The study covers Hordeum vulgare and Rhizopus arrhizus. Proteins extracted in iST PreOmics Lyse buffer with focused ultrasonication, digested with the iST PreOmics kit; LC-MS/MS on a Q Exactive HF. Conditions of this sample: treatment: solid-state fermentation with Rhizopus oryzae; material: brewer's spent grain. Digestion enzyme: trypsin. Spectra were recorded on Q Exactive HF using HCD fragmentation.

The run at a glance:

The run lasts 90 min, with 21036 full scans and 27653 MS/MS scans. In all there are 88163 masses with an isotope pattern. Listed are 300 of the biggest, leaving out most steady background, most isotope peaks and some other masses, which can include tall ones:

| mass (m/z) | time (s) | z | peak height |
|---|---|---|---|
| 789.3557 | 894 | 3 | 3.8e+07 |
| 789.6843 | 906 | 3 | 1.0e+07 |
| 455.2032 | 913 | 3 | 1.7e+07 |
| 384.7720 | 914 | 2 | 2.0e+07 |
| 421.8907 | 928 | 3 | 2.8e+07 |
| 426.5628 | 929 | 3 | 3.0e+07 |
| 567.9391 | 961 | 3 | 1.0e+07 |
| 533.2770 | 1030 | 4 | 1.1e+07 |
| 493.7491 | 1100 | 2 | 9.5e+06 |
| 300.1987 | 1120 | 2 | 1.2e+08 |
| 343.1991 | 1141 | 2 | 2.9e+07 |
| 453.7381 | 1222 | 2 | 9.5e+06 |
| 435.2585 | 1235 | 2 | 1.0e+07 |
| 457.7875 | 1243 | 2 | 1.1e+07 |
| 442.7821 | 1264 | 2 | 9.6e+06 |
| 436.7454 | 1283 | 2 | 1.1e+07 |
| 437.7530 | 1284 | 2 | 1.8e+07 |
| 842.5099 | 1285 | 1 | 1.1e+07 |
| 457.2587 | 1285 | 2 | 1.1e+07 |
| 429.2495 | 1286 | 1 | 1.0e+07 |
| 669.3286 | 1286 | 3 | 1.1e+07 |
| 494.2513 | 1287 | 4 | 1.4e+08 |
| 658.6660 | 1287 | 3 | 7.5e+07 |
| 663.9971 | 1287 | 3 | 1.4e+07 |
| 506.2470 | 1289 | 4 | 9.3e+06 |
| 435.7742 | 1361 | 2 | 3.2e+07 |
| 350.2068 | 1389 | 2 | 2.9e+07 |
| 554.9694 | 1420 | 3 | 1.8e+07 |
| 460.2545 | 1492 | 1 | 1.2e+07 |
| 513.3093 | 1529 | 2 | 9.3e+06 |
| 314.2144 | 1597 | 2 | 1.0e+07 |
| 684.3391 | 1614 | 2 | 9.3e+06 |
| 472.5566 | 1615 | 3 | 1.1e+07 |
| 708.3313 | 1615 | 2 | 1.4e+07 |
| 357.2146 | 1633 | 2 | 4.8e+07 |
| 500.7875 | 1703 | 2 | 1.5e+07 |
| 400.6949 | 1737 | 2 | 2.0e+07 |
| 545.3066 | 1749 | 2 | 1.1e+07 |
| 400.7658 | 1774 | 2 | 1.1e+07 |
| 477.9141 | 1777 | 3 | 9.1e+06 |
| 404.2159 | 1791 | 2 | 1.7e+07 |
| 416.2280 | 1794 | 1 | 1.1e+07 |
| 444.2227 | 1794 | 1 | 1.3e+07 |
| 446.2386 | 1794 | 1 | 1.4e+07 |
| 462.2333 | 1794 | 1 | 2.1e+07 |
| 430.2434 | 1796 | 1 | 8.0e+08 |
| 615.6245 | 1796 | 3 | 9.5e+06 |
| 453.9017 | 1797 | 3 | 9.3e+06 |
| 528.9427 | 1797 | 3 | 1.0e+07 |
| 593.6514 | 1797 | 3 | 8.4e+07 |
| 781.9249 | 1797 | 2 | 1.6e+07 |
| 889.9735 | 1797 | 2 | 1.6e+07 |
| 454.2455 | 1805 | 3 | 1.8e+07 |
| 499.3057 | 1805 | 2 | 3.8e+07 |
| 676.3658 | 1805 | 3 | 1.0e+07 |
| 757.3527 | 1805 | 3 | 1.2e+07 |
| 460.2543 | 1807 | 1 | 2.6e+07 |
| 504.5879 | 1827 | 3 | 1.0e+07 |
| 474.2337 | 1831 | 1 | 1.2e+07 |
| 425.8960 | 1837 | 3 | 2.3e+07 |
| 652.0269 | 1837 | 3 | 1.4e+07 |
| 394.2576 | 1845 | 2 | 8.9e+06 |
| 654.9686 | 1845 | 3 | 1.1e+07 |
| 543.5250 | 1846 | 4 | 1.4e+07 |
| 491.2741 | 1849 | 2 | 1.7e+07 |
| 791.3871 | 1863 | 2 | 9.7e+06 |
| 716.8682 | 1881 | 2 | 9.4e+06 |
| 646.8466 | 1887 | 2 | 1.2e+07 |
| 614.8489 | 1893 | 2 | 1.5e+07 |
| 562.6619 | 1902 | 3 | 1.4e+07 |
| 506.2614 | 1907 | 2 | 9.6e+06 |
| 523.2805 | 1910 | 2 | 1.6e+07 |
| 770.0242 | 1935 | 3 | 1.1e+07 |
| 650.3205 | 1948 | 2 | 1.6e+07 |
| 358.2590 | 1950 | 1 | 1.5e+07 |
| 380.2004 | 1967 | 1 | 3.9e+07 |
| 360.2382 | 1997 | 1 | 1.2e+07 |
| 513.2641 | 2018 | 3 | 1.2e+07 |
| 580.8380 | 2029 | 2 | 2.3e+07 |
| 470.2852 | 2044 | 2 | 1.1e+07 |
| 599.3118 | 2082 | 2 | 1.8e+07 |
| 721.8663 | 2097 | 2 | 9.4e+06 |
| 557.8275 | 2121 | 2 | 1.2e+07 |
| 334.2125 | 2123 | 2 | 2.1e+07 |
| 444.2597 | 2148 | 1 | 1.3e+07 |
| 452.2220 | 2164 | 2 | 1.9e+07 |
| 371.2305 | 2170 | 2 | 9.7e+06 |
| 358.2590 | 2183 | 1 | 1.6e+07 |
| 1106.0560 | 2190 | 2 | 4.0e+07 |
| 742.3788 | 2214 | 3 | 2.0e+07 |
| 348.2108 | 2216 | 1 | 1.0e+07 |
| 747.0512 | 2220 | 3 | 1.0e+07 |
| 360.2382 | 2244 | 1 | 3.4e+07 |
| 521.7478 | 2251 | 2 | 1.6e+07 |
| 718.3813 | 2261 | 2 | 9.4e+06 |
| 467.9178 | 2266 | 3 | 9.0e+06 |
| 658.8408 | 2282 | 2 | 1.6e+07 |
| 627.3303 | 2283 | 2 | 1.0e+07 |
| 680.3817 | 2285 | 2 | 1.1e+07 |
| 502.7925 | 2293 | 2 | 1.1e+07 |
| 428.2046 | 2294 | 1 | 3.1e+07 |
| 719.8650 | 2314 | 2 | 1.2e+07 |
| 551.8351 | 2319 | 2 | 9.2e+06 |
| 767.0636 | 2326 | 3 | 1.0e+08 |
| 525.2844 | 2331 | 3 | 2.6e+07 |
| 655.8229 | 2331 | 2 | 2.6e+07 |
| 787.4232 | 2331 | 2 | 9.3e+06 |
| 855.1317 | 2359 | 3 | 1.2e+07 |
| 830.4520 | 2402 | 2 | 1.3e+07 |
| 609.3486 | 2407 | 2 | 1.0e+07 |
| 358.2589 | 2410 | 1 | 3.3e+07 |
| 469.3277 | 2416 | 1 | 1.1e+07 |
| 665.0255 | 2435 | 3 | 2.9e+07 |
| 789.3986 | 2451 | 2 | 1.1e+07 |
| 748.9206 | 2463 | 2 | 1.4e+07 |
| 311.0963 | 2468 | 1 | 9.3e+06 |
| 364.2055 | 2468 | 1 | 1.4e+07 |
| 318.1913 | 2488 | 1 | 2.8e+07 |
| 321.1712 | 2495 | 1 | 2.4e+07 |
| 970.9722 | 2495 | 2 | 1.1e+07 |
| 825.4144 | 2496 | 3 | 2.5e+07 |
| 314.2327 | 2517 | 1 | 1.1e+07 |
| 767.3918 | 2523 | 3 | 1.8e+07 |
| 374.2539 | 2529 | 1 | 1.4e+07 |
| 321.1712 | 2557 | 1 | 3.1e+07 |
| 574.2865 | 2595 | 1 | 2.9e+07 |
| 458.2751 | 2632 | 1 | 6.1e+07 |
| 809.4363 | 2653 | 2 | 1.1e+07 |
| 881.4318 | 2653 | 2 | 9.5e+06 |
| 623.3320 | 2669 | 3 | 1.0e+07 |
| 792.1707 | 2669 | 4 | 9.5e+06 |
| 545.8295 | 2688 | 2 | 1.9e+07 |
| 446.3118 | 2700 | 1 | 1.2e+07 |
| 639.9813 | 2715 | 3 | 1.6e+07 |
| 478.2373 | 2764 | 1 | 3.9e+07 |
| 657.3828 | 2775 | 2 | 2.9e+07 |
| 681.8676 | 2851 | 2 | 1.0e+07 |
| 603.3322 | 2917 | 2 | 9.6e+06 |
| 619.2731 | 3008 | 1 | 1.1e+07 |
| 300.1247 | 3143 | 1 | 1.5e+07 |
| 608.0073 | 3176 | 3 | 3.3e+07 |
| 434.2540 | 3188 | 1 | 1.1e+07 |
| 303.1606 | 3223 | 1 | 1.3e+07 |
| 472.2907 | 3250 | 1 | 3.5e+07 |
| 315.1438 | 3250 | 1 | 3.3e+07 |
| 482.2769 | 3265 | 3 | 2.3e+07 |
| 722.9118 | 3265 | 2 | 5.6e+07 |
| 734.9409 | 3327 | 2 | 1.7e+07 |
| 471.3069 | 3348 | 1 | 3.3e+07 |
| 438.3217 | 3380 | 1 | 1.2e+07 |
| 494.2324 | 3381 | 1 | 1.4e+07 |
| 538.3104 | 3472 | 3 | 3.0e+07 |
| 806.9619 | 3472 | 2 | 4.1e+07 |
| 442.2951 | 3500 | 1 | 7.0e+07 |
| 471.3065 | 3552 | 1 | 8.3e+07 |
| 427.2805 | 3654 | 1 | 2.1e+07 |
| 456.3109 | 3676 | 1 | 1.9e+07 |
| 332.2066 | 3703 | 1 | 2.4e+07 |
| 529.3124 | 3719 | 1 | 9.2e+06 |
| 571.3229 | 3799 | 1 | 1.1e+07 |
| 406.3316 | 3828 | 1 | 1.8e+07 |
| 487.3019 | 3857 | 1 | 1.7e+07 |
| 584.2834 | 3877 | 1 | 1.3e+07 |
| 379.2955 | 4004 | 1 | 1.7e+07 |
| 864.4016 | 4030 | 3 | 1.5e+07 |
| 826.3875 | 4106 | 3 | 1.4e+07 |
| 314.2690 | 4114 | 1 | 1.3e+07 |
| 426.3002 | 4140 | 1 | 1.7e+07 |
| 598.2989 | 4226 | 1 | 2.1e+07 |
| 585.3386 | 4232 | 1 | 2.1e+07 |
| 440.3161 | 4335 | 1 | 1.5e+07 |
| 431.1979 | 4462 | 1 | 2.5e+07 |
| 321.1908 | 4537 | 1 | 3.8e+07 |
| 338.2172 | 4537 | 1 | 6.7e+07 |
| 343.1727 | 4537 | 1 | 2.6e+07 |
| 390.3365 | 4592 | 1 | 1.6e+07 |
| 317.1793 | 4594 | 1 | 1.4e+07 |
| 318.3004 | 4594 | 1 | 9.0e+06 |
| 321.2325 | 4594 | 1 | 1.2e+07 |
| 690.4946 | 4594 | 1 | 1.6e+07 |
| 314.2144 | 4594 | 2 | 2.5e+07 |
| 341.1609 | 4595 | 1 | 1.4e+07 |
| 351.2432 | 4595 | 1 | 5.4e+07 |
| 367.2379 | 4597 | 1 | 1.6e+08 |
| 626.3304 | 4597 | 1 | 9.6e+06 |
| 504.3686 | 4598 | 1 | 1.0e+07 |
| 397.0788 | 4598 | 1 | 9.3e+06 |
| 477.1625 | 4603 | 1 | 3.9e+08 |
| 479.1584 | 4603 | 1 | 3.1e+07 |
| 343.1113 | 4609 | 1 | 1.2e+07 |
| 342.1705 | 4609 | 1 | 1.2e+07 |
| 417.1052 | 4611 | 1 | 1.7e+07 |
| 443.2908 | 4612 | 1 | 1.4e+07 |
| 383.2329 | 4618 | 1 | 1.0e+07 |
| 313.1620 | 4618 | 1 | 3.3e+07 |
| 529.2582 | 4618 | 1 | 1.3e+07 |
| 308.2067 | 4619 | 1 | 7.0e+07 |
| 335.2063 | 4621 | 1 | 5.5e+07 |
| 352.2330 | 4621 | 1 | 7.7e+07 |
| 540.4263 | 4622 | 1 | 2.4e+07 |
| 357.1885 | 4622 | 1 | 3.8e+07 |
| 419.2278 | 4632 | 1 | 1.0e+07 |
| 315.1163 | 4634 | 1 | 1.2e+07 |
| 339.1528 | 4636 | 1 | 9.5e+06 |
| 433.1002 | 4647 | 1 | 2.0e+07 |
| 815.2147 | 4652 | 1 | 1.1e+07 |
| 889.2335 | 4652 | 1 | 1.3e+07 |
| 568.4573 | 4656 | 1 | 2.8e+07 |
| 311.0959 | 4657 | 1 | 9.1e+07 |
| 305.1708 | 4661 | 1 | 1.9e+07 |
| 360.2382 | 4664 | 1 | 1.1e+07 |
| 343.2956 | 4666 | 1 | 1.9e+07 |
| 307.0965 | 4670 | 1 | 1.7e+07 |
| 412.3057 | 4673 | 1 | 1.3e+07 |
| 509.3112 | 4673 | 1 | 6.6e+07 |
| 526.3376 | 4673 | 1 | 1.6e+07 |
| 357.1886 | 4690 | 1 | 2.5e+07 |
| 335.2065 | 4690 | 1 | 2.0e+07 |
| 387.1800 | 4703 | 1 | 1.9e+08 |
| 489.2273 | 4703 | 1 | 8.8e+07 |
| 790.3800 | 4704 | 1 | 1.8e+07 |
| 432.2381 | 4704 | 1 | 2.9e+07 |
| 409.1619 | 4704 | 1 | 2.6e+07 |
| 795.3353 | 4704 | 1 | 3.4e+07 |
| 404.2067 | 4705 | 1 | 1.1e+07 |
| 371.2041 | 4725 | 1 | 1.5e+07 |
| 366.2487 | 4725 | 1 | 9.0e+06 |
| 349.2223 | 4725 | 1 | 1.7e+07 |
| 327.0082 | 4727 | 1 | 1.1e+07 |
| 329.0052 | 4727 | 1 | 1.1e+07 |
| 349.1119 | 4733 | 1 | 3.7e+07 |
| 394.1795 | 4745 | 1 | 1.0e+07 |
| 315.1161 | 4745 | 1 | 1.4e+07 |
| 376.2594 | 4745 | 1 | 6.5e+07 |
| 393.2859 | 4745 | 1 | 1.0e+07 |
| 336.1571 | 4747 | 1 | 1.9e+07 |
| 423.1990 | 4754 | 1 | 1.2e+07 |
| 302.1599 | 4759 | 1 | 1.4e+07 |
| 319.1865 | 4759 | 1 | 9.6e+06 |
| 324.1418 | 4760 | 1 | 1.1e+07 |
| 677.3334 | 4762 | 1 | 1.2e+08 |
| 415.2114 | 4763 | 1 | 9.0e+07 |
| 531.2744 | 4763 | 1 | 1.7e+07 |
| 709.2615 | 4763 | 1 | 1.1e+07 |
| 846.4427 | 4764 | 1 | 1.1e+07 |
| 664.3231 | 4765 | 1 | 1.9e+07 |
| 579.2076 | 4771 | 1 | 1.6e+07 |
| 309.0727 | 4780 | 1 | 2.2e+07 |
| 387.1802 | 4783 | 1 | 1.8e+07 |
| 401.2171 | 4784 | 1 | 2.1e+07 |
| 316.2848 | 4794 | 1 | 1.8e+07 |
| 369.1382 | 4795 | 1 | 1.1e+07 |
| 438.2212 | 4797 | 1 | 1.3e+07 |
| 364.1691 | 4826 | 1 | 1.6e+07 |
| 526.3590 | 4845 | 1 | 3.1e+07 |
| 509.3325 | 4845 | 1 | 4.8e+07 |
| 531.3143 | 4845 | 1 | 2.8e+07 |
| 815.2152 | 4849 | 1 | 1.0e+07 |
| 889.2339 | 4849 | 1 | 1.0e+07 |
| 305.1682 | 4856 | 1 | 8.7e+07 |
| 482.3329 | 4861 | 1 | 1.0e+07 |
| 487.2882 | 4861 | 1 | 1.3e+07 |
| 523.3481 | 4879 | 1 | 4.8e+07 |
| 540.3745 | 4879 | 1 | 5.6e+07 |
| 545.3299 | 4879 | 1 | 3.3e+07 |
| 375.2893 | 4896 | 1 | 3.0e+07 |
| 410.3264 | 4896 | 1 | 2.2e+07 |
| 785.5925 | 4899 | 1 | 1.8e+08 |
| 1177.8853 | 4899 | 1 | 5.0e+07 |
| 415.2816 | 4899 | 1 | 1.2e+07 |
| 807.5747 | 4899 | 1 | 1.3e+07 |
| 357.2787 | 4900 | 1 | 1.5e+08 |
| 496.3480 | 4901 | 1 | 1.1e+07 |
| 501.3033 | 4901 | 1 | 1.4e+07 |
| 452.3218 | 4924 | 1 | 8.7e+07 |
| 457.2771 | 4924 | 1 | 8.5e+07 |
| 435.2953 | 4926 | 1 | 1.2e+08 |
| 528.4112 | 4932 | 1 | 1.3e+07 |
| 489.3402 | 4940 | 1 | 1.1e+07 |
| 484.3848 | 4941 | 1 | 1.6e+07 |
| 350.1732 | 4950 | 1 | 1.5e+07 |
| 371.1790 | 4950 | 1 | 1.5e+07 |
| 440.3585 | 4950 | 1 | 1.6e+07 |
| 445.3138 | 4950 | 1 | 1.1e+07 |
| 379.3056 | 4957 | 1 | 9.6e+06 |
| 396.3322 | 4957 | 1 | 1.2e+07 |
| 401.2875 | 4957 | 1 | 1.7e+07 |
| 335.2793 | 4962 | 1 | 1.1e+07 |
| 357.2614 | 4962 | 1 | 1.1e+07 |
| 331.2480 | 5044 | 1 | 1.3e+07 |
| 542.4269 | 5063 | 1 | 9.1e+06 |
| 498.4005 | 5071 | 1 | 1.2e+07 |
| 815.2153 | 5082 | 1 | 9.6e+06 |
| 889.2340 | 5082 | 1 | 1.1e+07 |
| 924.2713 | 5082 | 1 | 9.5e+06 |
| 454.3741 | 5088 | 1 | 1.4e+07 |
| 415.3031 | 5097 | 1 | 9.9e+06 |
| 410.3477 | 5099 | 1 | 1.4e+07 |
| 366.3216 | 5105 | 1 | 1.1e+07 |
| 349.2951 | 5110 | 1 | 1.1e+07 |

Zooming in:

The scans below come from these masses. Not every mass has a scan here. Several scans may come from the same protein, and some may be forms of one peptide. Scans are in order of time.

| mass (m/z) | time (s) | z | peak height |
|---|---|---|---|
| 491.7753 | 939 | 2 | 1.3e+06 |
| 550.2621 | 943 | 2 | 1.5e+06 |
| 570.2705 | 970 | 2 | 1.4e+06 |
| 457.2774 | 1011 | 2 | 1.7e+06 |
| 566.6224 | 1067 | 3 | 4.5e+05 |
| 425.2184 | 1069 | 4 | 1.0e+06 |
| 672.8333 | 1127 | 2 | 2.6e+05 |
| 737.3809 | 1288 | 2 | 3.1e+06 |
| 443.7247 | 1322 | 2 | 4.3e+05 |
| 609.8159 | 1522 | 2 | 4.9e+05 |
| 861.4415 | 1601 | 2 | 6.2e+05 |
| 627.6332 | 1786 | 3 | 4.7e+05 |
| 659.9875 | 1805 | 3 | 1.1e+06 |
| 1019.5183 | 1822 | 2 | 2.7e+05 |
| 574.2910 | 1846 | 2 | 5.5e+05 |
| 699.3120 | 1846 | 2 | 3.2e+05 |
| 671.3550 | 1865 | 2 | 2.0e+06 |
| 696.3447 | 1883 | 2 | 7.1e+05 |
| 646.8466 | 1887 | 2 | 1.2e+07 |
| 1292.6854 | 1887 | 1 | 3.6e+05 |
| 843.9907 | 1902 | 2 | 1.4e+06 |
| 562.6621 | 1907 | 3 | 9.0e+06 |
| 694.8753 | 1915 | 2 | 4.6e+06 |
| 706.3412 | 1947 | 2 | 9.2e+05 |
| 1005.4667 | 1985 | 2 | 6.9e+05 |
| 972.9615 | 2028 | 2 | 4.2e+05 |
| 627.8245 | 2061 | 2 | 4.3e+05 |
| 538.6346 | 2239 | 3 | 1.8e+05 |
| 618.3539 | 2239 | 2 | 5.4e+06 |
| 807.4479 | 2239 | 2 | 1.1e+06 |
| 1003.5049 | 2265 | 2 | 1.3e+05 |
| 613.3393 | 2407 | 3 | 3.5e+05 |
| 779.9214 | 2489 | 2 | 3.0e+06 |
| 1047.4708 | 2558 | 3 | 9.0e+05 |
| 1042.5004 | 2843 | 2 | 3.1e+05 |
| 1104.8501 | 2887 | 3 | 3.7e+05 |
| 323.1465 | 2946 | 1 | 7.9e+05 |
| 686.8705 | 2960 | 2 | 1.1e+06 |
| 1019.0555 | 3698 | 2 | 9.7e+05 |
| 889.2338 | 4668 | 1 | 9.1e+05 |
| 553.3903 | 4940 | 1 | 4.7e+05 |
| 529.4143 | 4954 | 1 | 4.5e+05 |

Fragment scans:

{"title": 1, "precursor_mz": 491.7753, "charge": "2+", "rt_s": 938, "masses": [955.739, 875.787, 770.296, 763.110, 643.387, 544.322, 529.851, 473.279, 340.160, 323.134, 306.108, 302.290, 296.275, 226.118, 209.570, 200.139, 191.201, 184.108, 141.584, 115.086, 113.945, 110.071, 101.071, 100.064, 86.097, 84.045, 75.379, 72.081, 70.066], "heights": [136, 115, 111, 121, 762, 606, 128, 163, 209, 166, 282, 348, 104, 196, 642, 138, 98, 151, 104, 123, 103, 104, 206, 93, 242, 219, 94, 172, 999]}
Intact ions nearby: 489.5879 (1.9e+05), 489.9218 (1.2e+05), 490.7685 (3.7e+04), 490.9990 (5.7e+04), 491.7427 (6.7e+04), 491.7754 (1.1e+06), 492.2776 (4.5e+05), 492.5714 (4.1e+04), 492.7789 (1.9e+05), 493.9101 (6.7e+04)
Candidate: NPQVAANIR
Certainty: good
Source protein: STI1 domain-containing protein (G6F64_005514, A0A9P6XAZ8)
Ions assigned: 70.07 [imm(P)], 72.08 [imm(V)], 84.05 [imm(Q-NH3)], 86.10 [imm(L/I)], 101.07 [imm(Q)], 184.11 [a(2)], 226.12 [PQ internal], 323.13 [b(3)-NH3], 340.16 [b(3)], 473.28 [y(4)], 544.32 [y(5)], 643.39 [y(6)]

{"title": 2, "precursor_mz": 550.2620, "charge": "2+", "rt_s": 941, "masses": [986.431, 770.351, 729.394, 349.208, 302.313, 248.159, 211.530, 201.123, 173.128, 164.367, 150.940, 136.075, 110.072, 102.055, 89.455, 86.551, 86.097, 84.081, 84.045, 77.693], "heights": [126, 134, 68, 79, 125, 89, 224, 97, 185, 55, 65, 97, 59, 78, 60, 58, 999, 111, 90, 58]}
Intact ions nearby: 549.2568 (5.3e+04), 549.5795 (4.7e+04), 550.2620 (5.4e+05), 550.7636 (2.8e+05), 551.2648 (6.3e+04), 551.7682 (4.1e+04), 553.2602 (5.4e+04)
Candidate: LSEEEYTTK
Certainty: firm
Source protein: Uncharacterized protein (G6F64_005772, A0A9P7BSR6)
Ions assigned: 84.05 [imm(E-H2O)], 84.08 [imm(K-NH3)], 86.10 [imm(L/I)], 102.06 [imm(E)], 136.08 [imm(Y)], 173.13 [a(2)], 201.12 [b(2)], 248.16 [y(2)], 349.21 [y(3)], 770.35 [y(6)], 986.43 [y(8)]

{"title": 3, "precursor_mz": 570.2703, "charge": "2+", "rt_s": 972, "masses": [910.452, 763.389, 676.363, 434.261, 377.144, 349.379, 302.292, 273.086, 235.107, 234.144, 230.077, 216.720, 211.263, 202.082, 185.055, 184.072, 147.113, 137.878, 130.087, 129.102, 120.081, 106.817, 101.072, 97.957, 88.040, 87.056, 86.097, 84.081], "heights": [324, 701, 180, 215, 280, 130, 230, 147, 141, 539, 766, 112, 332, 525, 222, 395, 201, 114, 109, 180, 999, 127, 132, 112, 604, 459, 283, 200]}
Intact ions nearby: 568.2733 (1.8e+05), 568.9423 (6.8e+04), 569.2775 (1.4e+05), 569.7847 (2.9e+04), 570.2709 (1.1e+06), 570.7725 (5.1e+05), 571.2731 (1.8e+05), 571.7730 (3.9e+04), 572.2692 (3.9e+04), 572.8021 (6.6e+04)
Candidate: NDFSNQSISK
Certainty: good
Source protein: Uncharacterized protein (G6F51_009336, A0A9P7C6W5)
Ions assigned: 84.08 [imm(K-NH3)], 86.10 [imm(L/I)], 87.06 [a(1)], 88.04 [imm(D)], 101.07 [imm(Q)], 120.08 [imm(F)], 129.10 [y(1)-H2O], 130.09 [y(1)-NH3], 147.11 [y(1)], 202.08 [a(2)], 230.08 [b(2)], 234.14 [y(2)], 235.11 [FS internal], 377.14 [b(3)], 434.26 [y(4)], 676.36 [y(6)], 763.39 [y(7)], 910.45 [y(8)]

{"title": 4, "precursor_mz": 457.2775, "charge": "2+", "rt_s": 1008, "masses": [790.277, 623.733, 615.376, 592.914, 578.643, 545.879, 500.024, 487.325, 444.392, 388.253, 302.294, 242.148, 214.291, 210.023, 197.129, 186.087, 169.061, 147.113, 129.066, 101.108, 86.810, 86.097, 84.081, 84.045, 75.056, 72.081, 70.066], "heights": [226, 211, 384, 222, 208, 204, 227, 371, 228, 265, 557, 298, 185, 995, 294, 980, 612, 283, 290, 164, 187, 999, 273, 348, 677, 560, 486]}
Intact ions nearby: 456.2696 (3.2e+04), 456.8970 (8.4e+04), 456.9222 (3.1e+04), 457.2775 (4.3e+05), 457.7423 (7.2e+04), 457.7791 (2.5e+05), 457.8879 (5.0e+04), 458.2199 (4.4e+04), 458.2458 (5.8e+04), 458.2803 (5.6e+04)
Candidate: GQIQVAAVK
Certainty: firm
Source protein: Uncharacterized protein (G6F51_000161, A0A9P7CI23)
Ions assigned: 72.08 [imm(V)], 84.05 [imm(Q-NH3)], 84.08 [imm(K-NH3)], 86.10 [imm(L/I)], 101.11 [imm(K)], 147.11 [y(1)], 169.06 [b(2)-NH3], 186.09 [b(2)], 242.15 [QI internal], 388.25 [y(4)], 487.33 [y(5)], 615.38 [y(6)]

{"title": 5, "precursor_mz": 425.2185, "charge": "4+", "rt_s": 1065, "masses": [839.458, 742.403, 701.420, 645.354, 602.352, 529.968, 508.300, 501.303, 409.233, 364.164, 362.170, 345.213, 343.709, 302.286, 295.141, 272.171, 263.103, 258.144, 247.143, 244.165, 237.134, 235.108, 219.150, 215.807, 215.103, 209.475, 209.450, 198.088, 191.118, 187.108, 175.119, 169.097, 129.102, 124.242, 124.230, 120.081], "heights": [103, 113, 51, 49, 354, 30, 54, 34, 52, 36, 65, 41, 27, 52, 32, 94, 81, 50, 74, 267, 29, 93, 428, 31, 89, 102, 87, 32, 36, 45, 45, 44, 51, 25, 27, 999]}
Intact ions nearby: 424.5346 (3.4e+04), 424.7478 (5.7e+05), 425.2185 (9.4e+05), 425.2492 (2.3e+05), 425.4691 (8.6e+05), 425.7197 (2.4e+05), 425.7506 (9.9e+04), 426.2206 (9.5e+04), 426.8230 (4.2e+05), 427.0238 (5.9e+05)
Candidate: VDFAPGGTNPPHVHPR
Certainty: firm
Source protein: Germin-like protein (LOC123451024, A0A8I7B6Q0, Hordeum vulgare)
Ions assigned: 120.08 [imm(F)], 169.10 [AP internal], 175.12 [y(1)], 187.11 [a(2)], 215.10 [b(2)], 235.11 [DF-CO internal], 237.13 [HV internal], 263.10 [DF internal], 272.17 [y(2)], 362.17 [b(3)], 409.23 [y(3)], 508.30 [y(4)], 645.35 [y(5)], 742.40 [y(6)], 839.46 [y(7)]

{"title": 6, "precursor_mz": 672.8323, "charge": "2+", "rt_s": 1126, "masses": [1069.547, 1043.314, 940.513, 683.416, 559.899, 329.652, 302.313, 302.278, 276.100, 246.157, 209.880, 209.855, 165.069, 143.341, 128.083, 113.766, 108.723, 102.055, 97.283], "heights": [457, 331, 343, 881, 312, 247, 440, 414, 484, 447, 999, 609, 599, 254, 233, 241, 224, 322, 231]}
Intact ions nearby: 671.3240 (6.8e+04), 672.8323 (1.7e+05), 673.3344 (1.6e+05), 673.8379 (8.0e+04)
Candidate: M[+15.9949]QEEQPLQVAR
Certainty: good
Source protein: 26S proteasome regulatory subunit 7 homolog (G6F51_003734, A0A9P6YH55)
Ions assigned: 102.06 [imm(E)], 246.16 [y(2)], 276.10 [b(2)], 683.42 [y(6)], 940.51 [y(8)], 1069.55 [y(9)]

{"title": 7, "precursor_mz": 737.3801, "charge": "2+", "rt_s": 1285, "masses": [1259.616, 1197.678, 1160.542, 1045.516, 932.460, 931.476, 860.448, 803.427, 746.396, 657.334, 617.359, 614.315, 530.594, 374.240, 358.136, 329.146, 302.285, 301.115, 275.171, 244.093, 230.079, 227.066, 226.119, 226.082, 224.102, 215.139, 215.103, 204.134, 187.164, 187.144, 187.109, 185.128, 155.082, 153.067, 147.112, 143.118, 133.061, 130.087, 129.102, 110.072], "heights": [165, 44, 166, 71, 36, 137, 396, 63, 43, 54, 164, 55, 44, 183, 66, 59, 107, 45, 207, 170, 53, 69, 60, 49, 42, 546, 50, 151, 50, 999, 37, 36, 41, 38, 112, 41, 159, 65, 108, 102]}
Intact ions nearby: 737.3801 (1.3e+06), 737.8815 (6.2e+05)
Candidate: TIVDNAGGEGSVVAGK
Certainty: firm
Source protein: Uncharacterized protein (G6F51_000161, A0A9P7CI23)
Ions assigned: 129.10 [y(1)-H2O], 130.09 [y(1)-NH3], 147.11 [y(1)], 187.11 [y(2)-NH3], 187.14 [a(2)], 204.13 [y(2)], 215.10 [VD internal], 215.14 [b(2)], 226.08 [GGE-H2O internal], 230.08 [DN internal], 244.09 [GGE internal], 275.17 [y(3)], 301.12 [DNA internal], 329.15 [VDN internal], 358.14 [DNAG internal], 374.24 [y(4)], 614.32 [b(6)], 617.36 [y(7)], 746.40 [y(8)], 803.43 [y(9)], 860.45 [y(10)], 931.48 [y(11)], 1045.52 [y(12)], 1160.54 [y(13)], 1259.62 [y(14)]

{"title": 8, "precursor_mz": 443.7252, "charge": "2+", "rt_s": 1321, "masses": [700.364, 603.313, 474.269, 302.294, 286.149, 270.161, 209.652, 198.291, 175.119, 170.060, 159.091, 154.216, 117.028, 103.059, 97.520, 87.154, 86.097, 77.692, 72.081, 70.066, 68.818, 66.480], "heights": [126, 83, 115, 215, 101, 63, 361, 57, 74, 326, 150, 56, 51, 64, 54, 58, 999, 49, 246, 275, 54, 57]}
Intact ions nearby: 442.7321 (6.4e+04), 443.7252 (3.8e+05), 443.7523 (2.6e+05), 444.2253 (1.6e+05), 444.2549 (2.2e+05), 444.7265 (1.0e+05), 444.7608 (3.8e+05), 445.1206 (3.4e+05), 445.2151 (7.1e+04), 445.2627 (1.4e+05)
Candidate: WPEAVER
Certainty: good
Source protein: STI1 domain-containing protein (G6F64_005514, A0A9P6XAZ8)
Ions assigned: 70.07 [imm(P)], 72.08 [imm(V)], 159.09 [imm(W)], 175.12 [y(1)], 286.15 [y(2)-H2O], 474.27 [y(4)], 603.31 [y(5)], 700.36 [y(6)]

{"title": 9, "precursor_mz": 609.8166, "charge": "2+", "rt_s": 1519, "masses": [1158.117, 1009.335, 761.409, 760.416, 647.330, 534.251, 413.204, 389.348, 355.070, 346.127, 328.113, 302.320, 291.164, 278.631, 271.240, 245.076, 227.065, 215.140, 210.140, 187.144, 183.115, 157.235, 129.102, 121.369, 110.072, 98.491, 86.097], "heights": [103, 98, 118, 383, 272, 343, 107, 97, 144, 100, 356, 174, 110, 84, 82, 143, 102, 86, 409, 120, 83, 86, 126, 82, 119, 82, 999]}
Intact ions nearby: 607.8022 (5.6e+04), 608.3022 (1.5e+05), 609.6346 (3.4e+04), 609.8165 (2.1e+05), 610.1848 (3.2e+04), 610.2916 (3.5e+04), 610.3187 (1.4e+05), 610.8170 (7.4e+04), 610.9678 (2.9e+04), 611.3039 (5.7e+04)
Candidate: EDTIILN[+0.9840]GAGSK
Certainty: good
Source protein: Uncharacterized protein (G6F51_000161, A0A9P7CI23)
Ions assigned: 86.10 [imm(L/I)], 129.10 [y(1)-H2O], 187.14 [TI-CO internal], 215.14 [TI internal], 227.07 [b(2)-H2O], 245.08 [b(2)], 291.16 [y(3)], 328.11 [b(3)-H2O], 346.13 [b(3)], 534.25 [y(6)], 647.33 [y(7)], 760.42 [y(8)]

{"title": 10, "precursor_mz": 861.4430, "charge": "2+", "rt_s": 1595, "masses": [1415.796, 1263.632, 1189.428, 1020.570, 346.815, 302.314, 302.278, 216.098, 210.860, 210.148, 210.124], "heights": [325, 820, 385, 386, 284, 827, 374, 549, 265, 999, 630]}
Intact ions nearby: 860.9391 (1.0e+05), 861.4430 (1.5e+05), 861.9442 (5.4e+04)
Candidate: TNEIAGDGTTTATVLTR isolated at M+1
Certainty: tentative
Source protein: Uncharacterized protein (G6F51_000161, A0A9P7CI23), if the peptide is right
Ions assigned: 216.10 [b(2)], 1020.57 [y(10)], 1263.63 [y(13)]

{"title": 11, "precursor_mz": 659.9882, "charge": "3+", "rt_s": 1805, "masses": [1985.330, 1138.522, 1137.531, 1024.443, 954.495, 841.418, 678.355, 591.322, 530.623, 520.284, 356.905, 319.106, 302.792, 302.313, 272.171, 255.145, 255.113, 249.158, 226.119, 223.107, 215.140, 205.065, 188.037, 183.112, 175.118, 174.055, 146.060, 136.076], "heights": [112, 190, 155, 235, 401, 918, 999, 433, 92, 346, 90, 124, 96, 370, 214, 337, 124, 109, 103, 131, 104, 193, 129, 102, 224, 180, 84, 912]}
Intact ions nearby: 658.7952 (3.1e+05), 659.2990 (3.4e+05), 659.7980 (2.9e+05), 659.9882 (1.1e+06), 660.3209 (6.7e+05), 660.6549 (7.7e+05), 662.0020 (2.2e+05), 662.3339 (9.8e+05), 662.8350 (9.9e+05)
Candidate: GM[+15.9949]NPEHQTLLYSATFPR
Certainty: firm
Source protein: RNA helicase (G6F64_008683, A0A9P6X4E7)
Ions assigned: 136.08 [imm(Y)], 175.12 [y(1)], 205.07 [b(2)], 215.14 [TL internal], 255.15 [y(2)-NH3], 272.17 [y(2)], 319.11 [b(3)], 520.28 [y(4)], 591.32 [y(5)], 678.36 [y(6)], 841.42 [y(7)], 954.50 [y(8)], 1024.44 [b(9)], 1137.53 [b(10)]

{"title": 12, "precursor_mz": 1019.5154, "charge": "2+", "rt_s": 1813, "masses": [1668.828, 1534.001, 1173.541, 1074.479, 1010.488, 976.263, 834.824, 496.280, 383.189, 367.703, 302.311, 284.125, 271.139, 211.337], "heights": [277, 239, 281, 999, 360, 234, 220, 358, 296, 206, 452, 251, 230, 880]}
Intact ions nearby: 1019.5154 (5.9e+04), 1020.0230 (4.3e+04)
Candidate: AGAVAPADVIVPAGNTGM[+15.9949]EPGK
Certainty: tentative
Source protein: Large ribosomal subunit protein uL10 (G6F51_013664, A0A9P6XRQ9), if the peptide is right
Ions assigned: 284.13 [PAD internal], 496.28 [PADVI internal], 1010.49 [y(11)-CH4SO], 1074.48 [y(11)], 1173.54 [y(12)], 1668.83 [y(17)]

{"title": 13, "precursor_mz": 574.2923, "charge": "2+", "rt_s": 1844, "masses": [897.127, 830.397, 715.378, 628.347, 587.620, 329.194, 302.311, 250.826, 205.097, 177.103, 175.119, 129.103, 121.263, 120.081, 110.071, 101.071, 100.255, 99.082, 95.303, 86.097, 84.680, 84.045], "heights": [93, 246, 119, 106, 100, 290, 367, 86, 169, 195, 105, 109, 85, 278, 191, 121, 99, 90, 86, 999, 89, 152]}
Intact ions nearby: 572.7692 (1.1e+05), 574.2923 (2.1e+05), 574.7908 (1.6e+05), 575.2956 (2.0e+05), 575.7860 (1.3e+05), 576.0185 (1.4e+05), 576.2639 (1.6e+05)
Candidate: GFIDSEGIPGR
Certainty: firm
Source protein: Zn-dependent exopeptidase (G6F51_005638, A0A9P6YDE9)
Ions assigned: 84.05 [imm(E-H2O)], 86.10 [imm(L/I)], 120.08 [imm(F)], 175.12 [y(1)], 177.10 [a(2)], 205.10 [b(2)], 329.19 [y(3)], 628.35 [y(6)], 715.38 [y(7)], 830.40 [y(8)]

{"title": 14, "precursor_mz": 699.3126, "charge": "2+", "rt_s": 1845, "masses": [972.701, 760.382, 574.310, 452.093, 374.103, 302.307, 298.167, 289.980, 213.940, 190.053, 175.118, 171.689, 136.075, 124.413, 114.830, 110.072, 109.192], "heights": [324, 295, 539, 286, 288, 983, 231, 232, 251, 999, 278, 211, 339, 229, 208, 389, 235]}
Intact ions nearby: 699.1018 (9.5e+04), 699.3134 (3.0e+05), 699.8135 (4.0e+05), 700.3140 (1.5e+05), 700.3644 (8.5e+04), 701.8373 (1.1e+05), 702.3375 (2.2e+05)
Candidate: [+42.0106]-M[+15.9949]DSFVADHYVR
Certainty: good
Source protein: Uncharacterized protein (G6F51_005348, A0A9P7CBT6)
Ions assigned: 110.07 [imm(H)], 136.08 [imm(Y)], 175.12 [y(1)], 190.05 [b(1)], 374.10 [b(3)-H2O], 574.31 [y(4)], 760.38 [y(6)]

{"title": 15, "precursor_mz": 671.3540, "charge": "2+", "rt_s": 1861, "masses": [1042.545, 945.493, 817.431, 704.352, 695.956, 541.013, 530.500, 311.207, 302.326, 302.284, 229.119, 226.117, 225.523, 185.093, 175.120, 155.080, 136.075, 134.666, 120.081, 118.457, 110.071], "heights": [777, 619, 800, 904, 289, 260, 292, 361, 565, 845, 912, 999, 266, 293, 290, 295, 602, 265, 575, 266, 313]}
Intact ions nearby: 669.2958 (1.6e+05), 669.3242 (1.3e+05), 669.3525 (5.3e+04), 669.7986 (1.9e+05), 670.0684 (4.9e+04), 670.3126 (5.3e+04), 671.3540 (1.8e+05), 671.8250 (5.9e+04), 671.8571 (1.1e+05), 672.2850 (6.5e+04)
Candidate: IDAPGAISEEALR
Certainty: firm
Source protein: Small COPII coat GTPase SAR1 (G6F51_009294, A0A9P6Y5G6)
Ions assigned: 175.12 [y(1)], 226.12 [APG internal], 229.12 [b(2)], 704.35 [y(6)], 817.43 [y(7)], 945.49 [y(9)], 1042.55 [y(10)]

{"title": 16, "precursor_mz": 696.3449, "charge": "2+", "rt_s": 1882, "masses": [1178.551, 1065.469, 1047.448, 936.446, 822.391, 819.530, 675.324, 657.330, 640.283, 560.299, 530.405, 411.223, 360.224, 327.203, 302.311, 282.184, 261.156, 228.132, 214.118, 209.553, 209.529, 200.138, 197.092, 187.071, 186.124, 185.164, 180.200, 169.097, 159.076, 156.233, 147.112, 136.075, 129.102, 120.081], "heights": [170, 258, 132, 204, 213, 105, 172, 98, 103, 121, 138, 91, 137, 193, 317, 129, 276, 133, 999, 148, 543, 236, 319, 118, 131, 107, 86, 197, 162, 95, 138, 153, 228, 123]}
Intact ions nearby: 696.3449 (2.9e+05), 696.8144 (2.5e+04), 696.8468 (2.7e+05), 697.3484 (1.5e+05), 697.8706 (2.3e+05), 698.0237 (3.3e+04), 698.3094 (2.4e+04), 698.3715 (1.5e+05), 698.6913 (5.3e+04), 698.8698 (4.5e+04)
Candidate: VNLENFDAEVNK
Certainty: firm
Source protein: Thioredoxin domain-containing protein (G6F51_006610, A0A9P6YBB3)
Ions assigned: 120.08 [imm(F)], 129.10 [y(1)-H2O], 147.11 [y(1)], 159.08 [DA-CO internal], 186.12 [a(2)], 187.07 [DA internal], 197.09 [b(2)-NH3], 200.14 [NL-CO internal], 214.12 [b(2)], 228.13 [NL internal], 261.16 [y(2)], 327.20 [b(3)], 360.22 [y(3)], 560.30 [y(5)], 657.33 [y(6)-H2O], 675.32 [y(6)], 822.39 [y(7)], 936.45 [y(8)], 1065.47 [y(9)], 1178.55 [y(10)]

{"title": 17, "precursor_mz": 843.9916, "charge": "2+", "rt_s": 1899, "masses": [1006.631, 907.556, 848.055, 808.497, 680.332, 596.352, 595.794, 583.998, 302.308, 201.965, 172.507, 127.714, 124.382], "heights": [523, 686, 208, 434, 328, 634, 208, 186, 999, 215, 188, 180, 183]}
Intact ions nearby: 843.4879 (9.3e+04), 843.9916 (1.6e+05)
Candidate: TALEGAHVVVIPAGVPR isolated at M+1
Certainty: good
Source protein: Malate dehydrogenase (G6F51_004637, A0A9P6YF10)
Ions assigned: 596.35 [y(6)], 680.33 [b(7)], 808.50 [y(8)], 907.56 [y(9)], 1006.63 [y(10)]

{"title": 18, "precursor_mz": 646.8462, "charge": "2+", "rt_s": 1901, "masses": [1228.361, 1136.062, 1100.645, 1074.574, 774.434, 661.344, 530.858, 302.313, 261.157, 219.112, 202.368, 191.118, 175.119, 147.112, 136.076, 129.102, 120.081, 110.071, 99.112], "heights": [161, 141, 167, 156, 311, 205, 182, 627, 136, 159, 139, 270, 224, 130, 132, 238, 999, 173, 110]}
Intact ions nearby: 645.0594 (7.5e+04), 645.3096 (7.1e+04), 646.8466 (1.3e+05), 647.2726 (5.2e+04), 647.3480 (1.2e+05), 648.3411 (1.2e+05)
Candidate: FANSVLEATVGGK
Certainty: good
Source protein: Malate dehydrogenase (G6F51_004637, A0A9P6YF10)
Ions assigned: 120.08 [imm(F)], 129.10 [y(1)-H2O], 147.11 [y(1)], 191.12 [a(2)], 219.11 [b(2)], 261.16 [y(3)], 661.34 [y(7)], 774.43 [y(8)], 1074.57 [y(11)]

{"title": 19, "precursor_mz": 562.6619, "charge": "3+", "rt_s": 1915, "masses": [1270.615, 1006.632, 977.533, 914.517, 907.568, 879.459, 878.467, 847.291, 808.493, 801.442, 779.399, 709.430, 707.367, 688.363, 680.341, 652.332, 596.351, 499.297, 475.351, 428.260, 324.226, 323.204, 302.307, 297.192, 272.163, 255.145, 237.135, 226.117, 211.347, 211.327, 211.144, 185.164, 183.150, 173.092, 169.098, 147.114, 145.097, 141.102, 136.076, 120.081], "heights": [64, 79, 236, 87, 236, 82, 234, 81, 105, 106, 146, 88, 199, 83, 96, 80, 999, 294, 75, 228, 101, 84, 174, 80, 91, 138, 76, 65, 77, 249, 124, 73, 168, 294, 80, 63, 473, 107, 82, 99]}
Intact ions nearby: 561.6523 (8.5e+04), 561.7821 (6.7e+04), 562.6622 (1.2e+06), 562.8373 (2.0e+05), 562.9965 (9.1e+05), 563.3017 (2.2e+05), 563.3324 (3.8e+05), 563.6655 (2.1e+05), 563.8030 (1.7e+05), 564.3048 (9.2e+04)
Candidate: TALEGAHVVVIPAGVPR
Certainty: firm
Source protein: Malate dehydrogenase (G6F51_004637, A0A9P6YF10)
Ions assigned: 141.10 [PA-CO internal], 145.10 [a(2)], 169.10 [PA internal], 173.09 [b(2)], 183.15 [IP-CO internal], 211.14 [IP internal], 226.12 [PAG internal], 237.14 [HV internal], 255.15 [y(2)-NH3], 428.26 [y(4)], 499.30 [y(5)], 596.35 [y(6)], 680.34 [b(7)], 709.43 [y(7)], 779.40 [b(8)], 808.49 [y(8)], 878.47 [b(9)], 907.57 [y(9)], 977.53 [b(10)], 1006.63 [y(10)]

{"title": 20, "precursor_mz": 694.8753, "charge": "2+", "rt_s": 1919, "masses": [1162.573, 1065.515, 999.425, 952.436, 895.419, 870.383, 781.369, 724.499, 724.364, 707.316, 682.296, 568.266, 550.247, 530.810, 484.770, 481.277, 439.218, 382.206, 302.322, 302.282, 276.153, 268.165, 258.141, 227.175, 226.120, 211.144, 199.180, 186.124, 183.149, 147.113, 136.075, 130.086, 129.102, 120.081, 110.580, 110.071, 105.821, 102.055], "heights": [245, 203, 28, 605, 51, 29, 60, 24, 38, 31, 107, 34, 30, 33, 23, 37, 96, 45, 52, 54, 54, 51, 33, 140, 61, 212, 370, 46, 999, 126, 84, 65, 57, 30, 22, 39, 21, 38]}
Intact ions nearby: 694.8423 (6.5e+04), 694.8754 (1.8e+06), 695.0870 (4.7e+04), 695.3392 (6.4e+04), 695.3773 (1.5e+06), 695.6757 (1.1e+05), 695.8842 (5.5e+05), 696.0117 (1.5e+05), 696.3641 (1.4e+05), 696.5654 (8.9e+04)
Candidate: ILPIGNVNEYEK
Certainty: firm
Source protein: Malate dehydrogenase (G6F51_005835, A0A9P7CBG7)
Ions assigned: 102.06 [imm(E)], 129.10 [y(1)-H2O], 130.09 [y(1)-NH3], 136.08 [imm(Y)], 147.11 [y(1)], 183.15 [LP-CO internal], 199.18 [a(2)], 211.14 [LP internal], 227.18 [b(2)], 258.14 [y(2)-H2O], 268.17 [PIG internal], 276.15 [y(2)], 382.21 [PIGN internal], 439.22 [y(3)], 481.28 [PIGNV internal], 550.25 [y(4)-H2O], 568.27 [y(4)], 682.30 [y(5)], 781.37 [y(6)], 895.42 [y(7)], 952.44 [y(8)], 1065.52 [y(9)], 1162.57 [y(10)]

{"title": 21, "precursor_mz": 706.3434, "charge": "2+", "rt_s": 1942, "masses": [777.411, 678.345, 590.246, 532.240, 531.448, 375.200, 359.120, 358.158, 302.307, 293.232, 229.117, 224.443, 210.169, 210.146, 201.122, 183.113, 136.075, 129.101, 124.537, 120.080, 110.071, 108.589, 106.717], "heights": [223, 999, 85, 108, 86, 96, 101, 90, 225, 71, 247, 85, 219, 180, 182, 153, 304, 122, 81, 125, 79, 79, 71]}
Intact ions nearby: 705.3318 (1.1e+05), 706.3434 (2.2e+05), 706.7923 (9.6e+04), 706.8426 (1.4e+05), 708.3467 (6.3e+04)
Candidate: LDENYVPTGFEK
Certainty: good
Source protein: ATP-grasp domain-containing protein (G6F51_000841, A0A9P6YNA1)
Ions assigned: 120.08 [imm(F)], 129.10 [y(1)-H2O], 136.08 [imm(Y)], 201.12 [a(2)], 229.12 [b(2)], 358.16 [b(3)], 359.12 [DEN internal], 532.24 [PTGFE internal], 678.35 [y(6)], 777.41 [y(7)]

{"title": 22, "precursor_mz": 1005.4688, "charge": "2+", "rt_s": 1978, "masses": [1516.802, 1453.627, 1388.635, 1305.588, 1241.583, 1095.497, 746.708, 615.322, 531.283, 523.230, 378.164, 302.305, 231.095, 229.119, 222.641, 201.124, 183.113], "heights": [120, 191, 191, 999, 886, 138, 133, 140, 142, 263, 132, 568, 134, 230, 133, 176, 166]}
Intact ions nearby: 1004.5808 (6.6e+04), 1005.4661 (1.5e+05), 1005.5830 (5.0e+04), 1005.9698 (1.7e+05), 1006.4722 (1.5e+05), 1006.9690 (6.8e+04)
Candidate: LDVTEFPGENTQGVSM[+15.9949]NR
Certainty: tentative
Source protein: Germin-like protein (LOC123451024, A0A8I7B6Q0, Hordeum vulgare), if the peptide is right
Ions assigned: 201.12 [a(2)], 229.12 [b(2)], 378.16 [TEF internal], 523.23 [y(4)], 615.32 [y(6)-CH4SO], 1241.58 [y(12)-CH4SO], 1305.59 [y(12)], 1388.64 [b(13)]

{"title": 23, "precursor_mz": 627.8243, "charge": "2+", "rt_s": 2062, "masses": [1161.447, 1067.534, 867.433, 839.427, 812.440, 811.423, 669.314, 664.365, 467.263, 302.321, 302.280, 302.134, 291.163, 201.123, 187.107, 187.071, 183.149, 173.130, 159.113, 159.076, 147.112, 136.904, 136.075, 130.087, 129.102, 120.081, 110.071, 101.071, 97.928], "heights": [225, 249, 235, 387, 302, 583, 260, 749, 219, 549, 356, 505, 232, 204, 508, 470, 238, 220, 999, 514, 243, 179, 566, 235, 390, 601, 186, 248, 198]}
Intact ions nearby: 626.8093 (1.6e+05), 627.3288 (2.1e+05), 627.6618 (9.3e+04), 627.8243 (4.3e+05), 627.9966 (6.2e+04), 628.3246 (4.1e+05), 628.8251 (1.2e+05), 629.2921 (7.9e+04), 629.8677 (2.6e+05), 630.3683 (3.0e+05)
Candidate: SVDLGISGFSSGK isolated at M+1
Certainty: firm
Source protein: enoyl-[acyl-carrier-protein] reductase (G6F51_010389, A0A9P7C6D8)
Ions assigned: 120.08 [imm(F)], 129.10 [y(1)-H2O], 130.09 [y(1)-NH3], 147.11 [y(1)], 159.11 [a(2)], 187.11 [b(2)], 291.16 [y(3)], 302.13 [b(3)], 669.31 [y(7)], 839.43 [y(9)], 1067.53 [y(11)]

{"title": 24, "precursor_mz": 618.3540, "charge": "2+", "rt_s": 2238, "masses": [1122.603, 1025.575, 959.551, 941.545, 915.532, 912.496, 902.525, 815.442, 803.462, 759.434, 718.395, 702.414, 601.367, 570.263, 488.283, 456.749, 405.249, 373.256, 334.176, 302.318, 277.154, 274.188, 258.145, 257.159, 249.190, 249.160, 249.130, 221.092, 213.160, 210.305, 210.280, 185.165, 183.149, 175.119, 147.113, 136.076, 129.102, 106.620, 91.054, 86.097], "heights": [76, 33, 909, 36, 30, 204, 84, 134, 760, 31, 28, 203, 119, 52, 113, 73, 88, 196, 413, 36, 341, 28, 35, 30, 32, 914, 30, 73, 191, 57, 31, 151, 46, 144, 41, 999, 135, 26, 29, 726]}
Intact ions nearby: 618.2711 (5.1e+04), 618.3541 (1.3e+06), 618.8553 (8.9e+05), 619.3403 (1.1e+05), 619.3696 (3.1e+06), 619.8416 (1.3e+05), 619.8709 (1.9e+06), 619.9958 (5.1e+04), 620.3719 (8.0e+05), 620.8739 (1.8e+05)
Candidate: LYGVTTLDVVR
Certainty: firm
Source protein: Malate dehydrogenase (G6F51_004637, A0A9P6YF10)
Ions assigned: 86.10 [imm(L/I)], 136.08 [imm(Y)], 175.12 [y(1)], 221.09 [YG internal], 249.16 [a(2)], 257.16 [y(2)-NH3], 258.15 [GVT internal], 274.19 [y(2)], 277.15 [b(2)], 334.18 [b(3)], 373.26 [y(3)], 488.28 [y(4)], 601.37 [y(5)], 702.41 [y(6)], 803.46 [y(7)], 902.53 [y(8)], 941.55 [y(9)-H2O], 959.55 [y(9)]

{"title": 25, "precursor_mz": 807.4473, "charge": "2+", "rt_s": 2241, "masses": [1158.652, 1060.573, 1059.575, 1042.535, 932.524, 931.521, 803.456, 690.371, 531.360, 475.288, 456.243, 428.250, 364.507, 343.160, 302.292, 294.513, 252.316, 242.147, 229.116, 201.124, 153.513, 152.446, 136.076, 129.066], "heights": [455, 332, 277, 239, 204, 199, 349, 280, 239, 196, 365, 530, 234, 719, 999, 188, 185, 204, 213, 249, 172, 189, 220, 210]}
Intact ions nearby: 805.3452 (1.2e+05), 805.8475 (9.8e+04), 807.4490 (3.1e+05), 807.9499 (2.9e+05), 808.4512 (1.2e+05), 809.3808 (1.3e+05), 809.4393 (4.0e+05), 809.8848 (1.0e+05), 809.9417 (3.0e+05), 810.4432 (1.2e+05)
Candidate: AGVDIVQQIQSTNLK
Certainty: firm
Source protein: ATP-grasp domain-containing protein (G6F51_000841, A0A9P6YNA1)
Ions assigned: 129.07 [b(2)], 201.12 [DI-CO internal], 229.12 [DI internal], 242.15 [QI internal], 343.16 [b(4)], 428.25 [a(5)], 456.24 [b(5)], 475.29 [y(4)], 690.37 [y(6)], 803.46 [y(7)], 931.52 [y(8)], 932.52 [y(8)+i], 1042.54 [y(9)-NH3], 1059.58 [y(9)], 1060.57 [y(9)+i], 1158.65 [y(10)]

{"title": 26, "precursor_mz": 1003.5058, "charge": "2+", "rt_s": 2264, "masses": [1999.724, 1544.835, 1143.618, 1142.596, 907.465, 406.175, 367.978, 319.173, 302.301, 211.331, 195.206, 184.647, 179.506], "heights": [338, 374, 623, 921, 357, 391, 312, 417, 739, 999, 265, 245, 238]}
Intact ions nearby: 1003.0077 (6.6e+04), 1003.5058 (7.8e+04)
Candidate: no peptide assigned

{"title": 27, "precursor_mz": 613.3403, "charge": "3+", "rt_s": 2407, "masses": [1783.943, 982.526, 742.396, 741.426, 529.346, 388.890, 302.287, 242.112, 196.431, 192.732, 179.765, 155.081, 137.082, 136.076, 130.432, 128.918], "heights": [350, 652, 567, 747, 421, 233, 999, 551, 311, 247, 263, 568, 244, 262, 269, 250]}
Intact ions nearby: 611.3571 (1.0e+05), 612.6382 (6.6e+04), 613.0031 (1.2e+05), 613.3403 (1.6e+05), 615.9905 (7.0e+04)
Candidate: LHSFSIGLPGSPDLVAAR isolated at M+1
Certainty: tentative
Source protein: asparagine synthase (glutamine-hydrolyzing) (G6F51_008331, A0A9P6Y6U3), if the peptide is right
Ions assigned: 242.11 [PGS internal], 529.35 [y(5)], 741.43 [y(7)], 742.40 [b(7)], 982.53 [y(10)]

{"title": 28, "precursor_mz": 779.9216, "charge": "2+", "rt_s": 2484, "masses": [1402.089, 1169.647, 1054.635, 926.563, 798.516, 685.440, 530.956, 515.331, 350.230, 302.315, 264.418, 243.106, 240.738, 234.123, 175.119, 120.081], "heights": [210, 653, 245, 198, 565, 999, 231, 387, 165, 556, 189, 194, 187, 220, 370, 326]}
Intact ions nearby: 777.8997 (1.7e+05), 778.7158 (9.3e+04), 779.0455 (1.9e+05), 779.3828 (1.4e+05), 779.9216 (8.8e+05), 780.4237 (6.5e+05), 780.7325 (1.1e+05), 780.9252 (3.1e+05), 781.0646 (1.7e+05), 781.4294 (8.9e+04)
Candidate: GANFDQQLGINIIR
Certainty: firm
Source protein: Uncharacterized protein (G6F51_000161, A0A9P7CI23)
Ions assigned: 120.08 [imm(F)], 175.12 [y(1)], 243.11 [b(3)], 515.33 [y(4)], 685.44 [y(6)], 798.52 [y(7)], 926.56 [y(8)], 1054.64 [y(9)], 1169.65 [y(10)]

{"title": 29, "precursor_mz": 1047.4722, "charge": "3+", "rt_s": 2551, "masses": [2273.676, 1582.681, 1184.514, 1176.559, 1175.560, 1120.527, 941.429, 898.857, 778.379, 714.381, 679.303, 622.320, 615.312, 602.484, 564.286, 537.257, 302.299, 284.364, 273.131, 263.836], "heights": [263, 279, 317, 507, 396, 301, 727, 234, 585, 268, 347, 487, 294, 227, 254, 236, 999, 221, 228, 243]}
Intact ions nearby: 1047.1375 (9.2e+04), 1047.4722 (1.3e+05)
Candidate: LLEEHPDNINWGYDASTNEYVDM[+15.9949]IER isolated at M+1
Certainty: good
Source protein: Uncharacterized protein (G6F51_000161, A0A9P7CI23)
Ions assigned: 564.29 [y(4)], 622.32 [b(5)], 679.30 [y(5)], 778.38 [y(6)], 941.43 [y(7)], 1175.56 [b(10)], 1176.56 [b(10)+i], 1184.51 [y(9)]

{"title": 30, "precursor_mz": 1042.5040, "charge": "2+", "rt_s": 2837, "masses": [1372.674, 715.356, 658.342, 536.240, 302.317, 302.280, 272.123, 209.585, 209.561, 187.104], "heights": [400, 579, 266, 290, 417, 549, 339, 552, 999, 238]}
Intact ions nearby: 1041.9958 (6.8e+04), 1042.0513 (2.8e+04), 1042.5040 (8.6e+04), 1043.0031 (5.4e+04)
Candidate: DGVEYFSTNIELGPEGVEK isolated at M+1
Certainty: tentative
Source protein: Malate dehydrogenase (G6F51_004637, A0A9P6YF10), if the peptide is right
Ions assigned: 272.12 [b(3)], 658.34 [y(6)], 715.36 [y(7)], 1372.67 [y(13)]

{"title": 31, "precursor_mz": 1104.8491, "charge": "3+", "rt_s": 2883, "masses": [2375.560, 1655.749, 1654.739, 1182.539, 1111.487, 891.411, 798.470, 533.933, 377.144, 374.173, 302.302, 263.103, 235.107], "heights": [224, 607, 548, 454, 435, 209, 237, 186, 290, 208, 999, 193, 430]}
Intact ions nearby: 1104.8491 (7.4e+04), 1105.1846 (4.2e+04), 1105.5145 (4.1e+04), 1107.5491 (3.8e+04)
Candidate: DFNIM[+15.9949]QSQGQEHILPEFVAGYSDEGLSGAR isolated at M+1
Certainty: tentative
Source protein: Alpha-galactosidase (G6F51_003189, A0A9P6YIA8), if the peptide is right
Ions assigned: 235.11 [a(2)], 263.10 [b(2)], 377.14 [b(3)], 891.41 [y(9)], 1111.49 [y(11)], 1182.54 [y(12)], 1654.74 [y(16)], 1655.75 [y(16)+i]

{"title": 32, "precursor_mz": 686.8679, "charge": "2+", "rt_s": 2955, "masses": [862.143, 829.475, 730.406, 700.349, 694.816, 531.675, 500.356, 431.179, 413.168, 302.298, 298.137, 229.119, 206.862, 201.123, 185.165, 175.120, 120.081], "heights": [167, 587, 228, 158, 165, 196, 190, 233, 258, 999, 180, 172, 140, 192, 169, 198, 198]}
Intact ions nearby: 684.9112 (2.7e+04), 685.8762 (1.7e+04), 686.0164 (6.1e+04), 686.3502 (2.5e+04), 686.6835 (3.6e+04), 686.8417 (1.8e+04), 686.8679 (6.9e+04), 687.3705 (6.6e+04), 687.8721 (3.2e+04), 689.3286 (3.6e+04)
Candidate: LDDSIVDDIVLR
Certainty: good
Source protein: Alpha-galactosidase (G6F51_003189, A0A9P6YIA8)
Ions assigned: 175.12 [y(1)], 201.12 [a(2)], 229.12 [b(2)], 413.17 [b(4)-H2O], 431.18 [b(4)], 500.36 [y(4)], 730.41 [y(6)], 829.48 [y(7)]

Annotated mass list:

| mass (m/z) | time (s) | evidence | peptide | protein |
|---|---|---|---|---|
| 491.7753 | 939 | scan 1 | NPQVAANIR | STI1 domain-containing protein (A0A9P6XAZ8) |
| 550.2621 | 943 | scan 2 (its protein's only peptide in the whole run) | LSEEEYTTK | Uncharacterized protein (A0A9P7BSR6) (rests on one peptide) |
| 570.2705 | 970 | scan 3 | NDFSNQSISK | Uncharacterized protein (A0A9P7C6W5) |
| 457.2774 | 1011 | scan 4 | GQIQVAAVK | Uncharacterized protein (A0A9P7CI23) |
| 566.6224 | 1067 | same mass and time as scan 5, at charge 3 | VDFAPGGTNPPHVHPR | Germin-like protein (A0A8I7B6Q0) |
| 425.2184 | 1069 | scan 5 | VDFAPGGTNPPHVHPR | Germin-like protein (A0A8I7B6Q0) |
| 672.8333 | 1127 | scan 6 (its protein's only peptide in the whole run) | M[+15.9949]QEEQPLQVAR | 26S proteasome regulatory subunit 7 homolog (A0A9P6YH55) (rests on one peptide) |
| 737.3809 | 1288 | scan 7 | TIVDNAGGEGSVVAGK | Uncharacterized protein (A0A9P7CI23) |
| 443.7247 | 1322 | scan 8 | WPEAVER | STI1 domain-containing protein (A0A9P6XAZ8) |
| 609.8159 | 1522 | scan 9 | EDTIILN[+0.9840]GAGSK | Uncharacterized protein (A0A9P7CI23) |
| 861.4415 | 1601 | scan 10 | TNEIAGDGTTTATVLTR isolated at M+1 (uncertain) | Uncharacterized protein (A0A9P7CI23), if the peptide is right |
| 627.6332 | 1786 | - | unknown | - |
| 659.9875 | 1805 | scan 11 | GM[+15.9949]NPEHQTLLYSATFPR | RNA helicase (A0A9P6X4E7) |
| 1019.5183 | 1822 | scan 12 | AGAVAPADVIVPAGNTGM[+15.9949]EPGK (uncertain) | Large ribosomal subunit protein uL10 (A0A9P6XRQ9), if the peptide is right |
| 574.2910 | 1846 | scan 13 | GFIDSEGIPGR | Zn-dependent exopeptidase (A0A9P6YDE9) |
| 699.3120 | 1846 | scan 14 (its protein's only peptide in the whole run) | [+42.0106]-M[+15.9949]DSFVADHYVR | Uncharacterized protein (A0A9P7CBT6) (rests on one peptide) |
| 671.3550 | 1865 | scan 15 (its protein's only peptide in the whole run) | IDAPGAISEEALR | Small COPII coat GTPase SAR1 (A0A9P6Y5G6) (rests on one peptide) |
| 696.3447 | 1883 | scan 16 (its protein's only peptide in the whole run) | VNLENFDAEVNK | Thioredoxin domain-containing protein (A0A9P6YBB3) (rests on one peptide) |
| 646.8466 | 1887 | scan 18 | FANSVLEATVGGK | Malate dehydrogenase (A0A9P6YF10) |
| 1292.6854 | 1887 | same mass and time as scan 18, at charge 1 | FANSVLEATVGGK | Malate dehydrogenase (A0A9P6YF10) |
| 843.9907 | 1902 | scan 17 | TALEGAHVVVIPAGVPR isolated at M+1 | Malate dehydrogenase (A0A9P6YF10) |
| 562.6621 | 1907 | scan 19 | TALEGAHVVVIPAGVPR | Malate dehydrogenase (A0A9P6YF10) |
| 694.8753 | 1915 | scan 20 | ILPIGNVNEYEK | Malate dehydrogenase (A0A9P7CBG7) |
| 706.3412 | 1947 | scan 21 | LDENYVPTGFEK | ATP-grasp domain-containing protein (A0A9P6YNA1) |
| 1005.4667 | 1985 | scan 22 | LDVTEFPGENTQGVSM[+15.9949]NR (uncertain) | Germin-like protein (A0A8I7B6Q0), if the peptide is right |
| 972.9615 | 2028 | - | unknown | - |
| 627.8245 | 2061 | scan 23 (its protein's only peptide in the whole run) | SVDLGISGFSSGK isolated at M+1 | enoyl-[acyl-carrier-protein] reductase (A0A9P7C6D8) (rests on one peptide) |
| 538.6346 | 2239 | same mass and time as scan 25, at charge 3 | AGVDIVQQIQSTNLK | ATP-grasp domain-containing protein (A0A9P6YNA1) |
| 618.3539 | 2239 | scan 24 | LYGVTTLDVVR | Malate dehydrogenase (A0A9P6YF10) |
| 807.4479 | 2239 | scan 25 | AGVDIVQQIQSTNLK | ATP-grasp domain-containing protein (A0A9P6YNA1) |
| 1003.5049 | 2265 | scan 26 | unknown | - |
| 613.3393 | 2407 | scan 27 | LHSFSIGLPGSPDLVAAR isolated at M+1 (uncertain) | asparagine synthase (glutamine-hydrolyzing) (A0A9P6Y6U3), if the peptide is right |
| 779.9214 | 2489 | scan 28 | GANFDQQLGINIIR | Uncharacterized protein (A0A9P7CI23) |
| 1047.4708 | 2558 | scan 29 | LLEEHPDNINWGYDASTNEYVDM[+15.9949]IER isolated at M+1 | Uncharacterized protein (A0A9P7CI23) |
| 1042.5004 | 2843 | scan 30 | DGVEYFSTNIELGPEGVEK isolated at M+1 (uncertain) | Malate dehydrogenase (A0A9P6YF10), if the peptide is right |
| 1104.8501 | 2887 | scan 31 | DFNIM[+15.9949]QSQGQEHILPEFVAGYSDEGLSGAR isolated at M+1 (uncertain) | Alpha-galactosidase (A0A9P6YIA8), if the peptide is right |
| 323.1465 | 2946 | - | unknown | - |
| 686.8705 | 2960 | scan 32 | LDDSIVDDIVLR | Alpha-galactosidase (A0A9P6YIA8) |
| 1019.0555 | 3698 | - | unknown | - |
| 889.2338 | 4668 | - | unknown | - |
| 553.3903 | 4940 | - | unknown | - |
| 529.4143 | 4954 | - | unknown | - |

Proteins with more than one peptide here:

- Scans 1 and 8: 2 peptides of STI1 domain-containing protein (G6F64_005514, A0A9P6XAZ8). These scans cover residues 160-166 and 314-322 of its 333 residues.
- Scans 4, 7, 9, 28 and 29: 5 peptides of Uncharacterized protein (G6F51_000161, A0A9P7CI23). These scans cover residues 291-299, 350-361, 454-467 and 476-517 of its 572 residues. Scan 10 may belong here too.
- Scans 17, 18, 19 and 24: 3 peptides of Malate dehydrogenase (G6F51_004637, A0A9P6YF10). These scans cover residues 88-104, 166-176 and 256-268 of its 337 residues. Scan 30 may belong here too.
- Scans 21 and 25: 2 peptides of ATP-grasp domain-containing protein (G6F51_000841, A0A9P6YNA1). These scans cover residues 78-92 and 1426-1437 of its 4366 residues.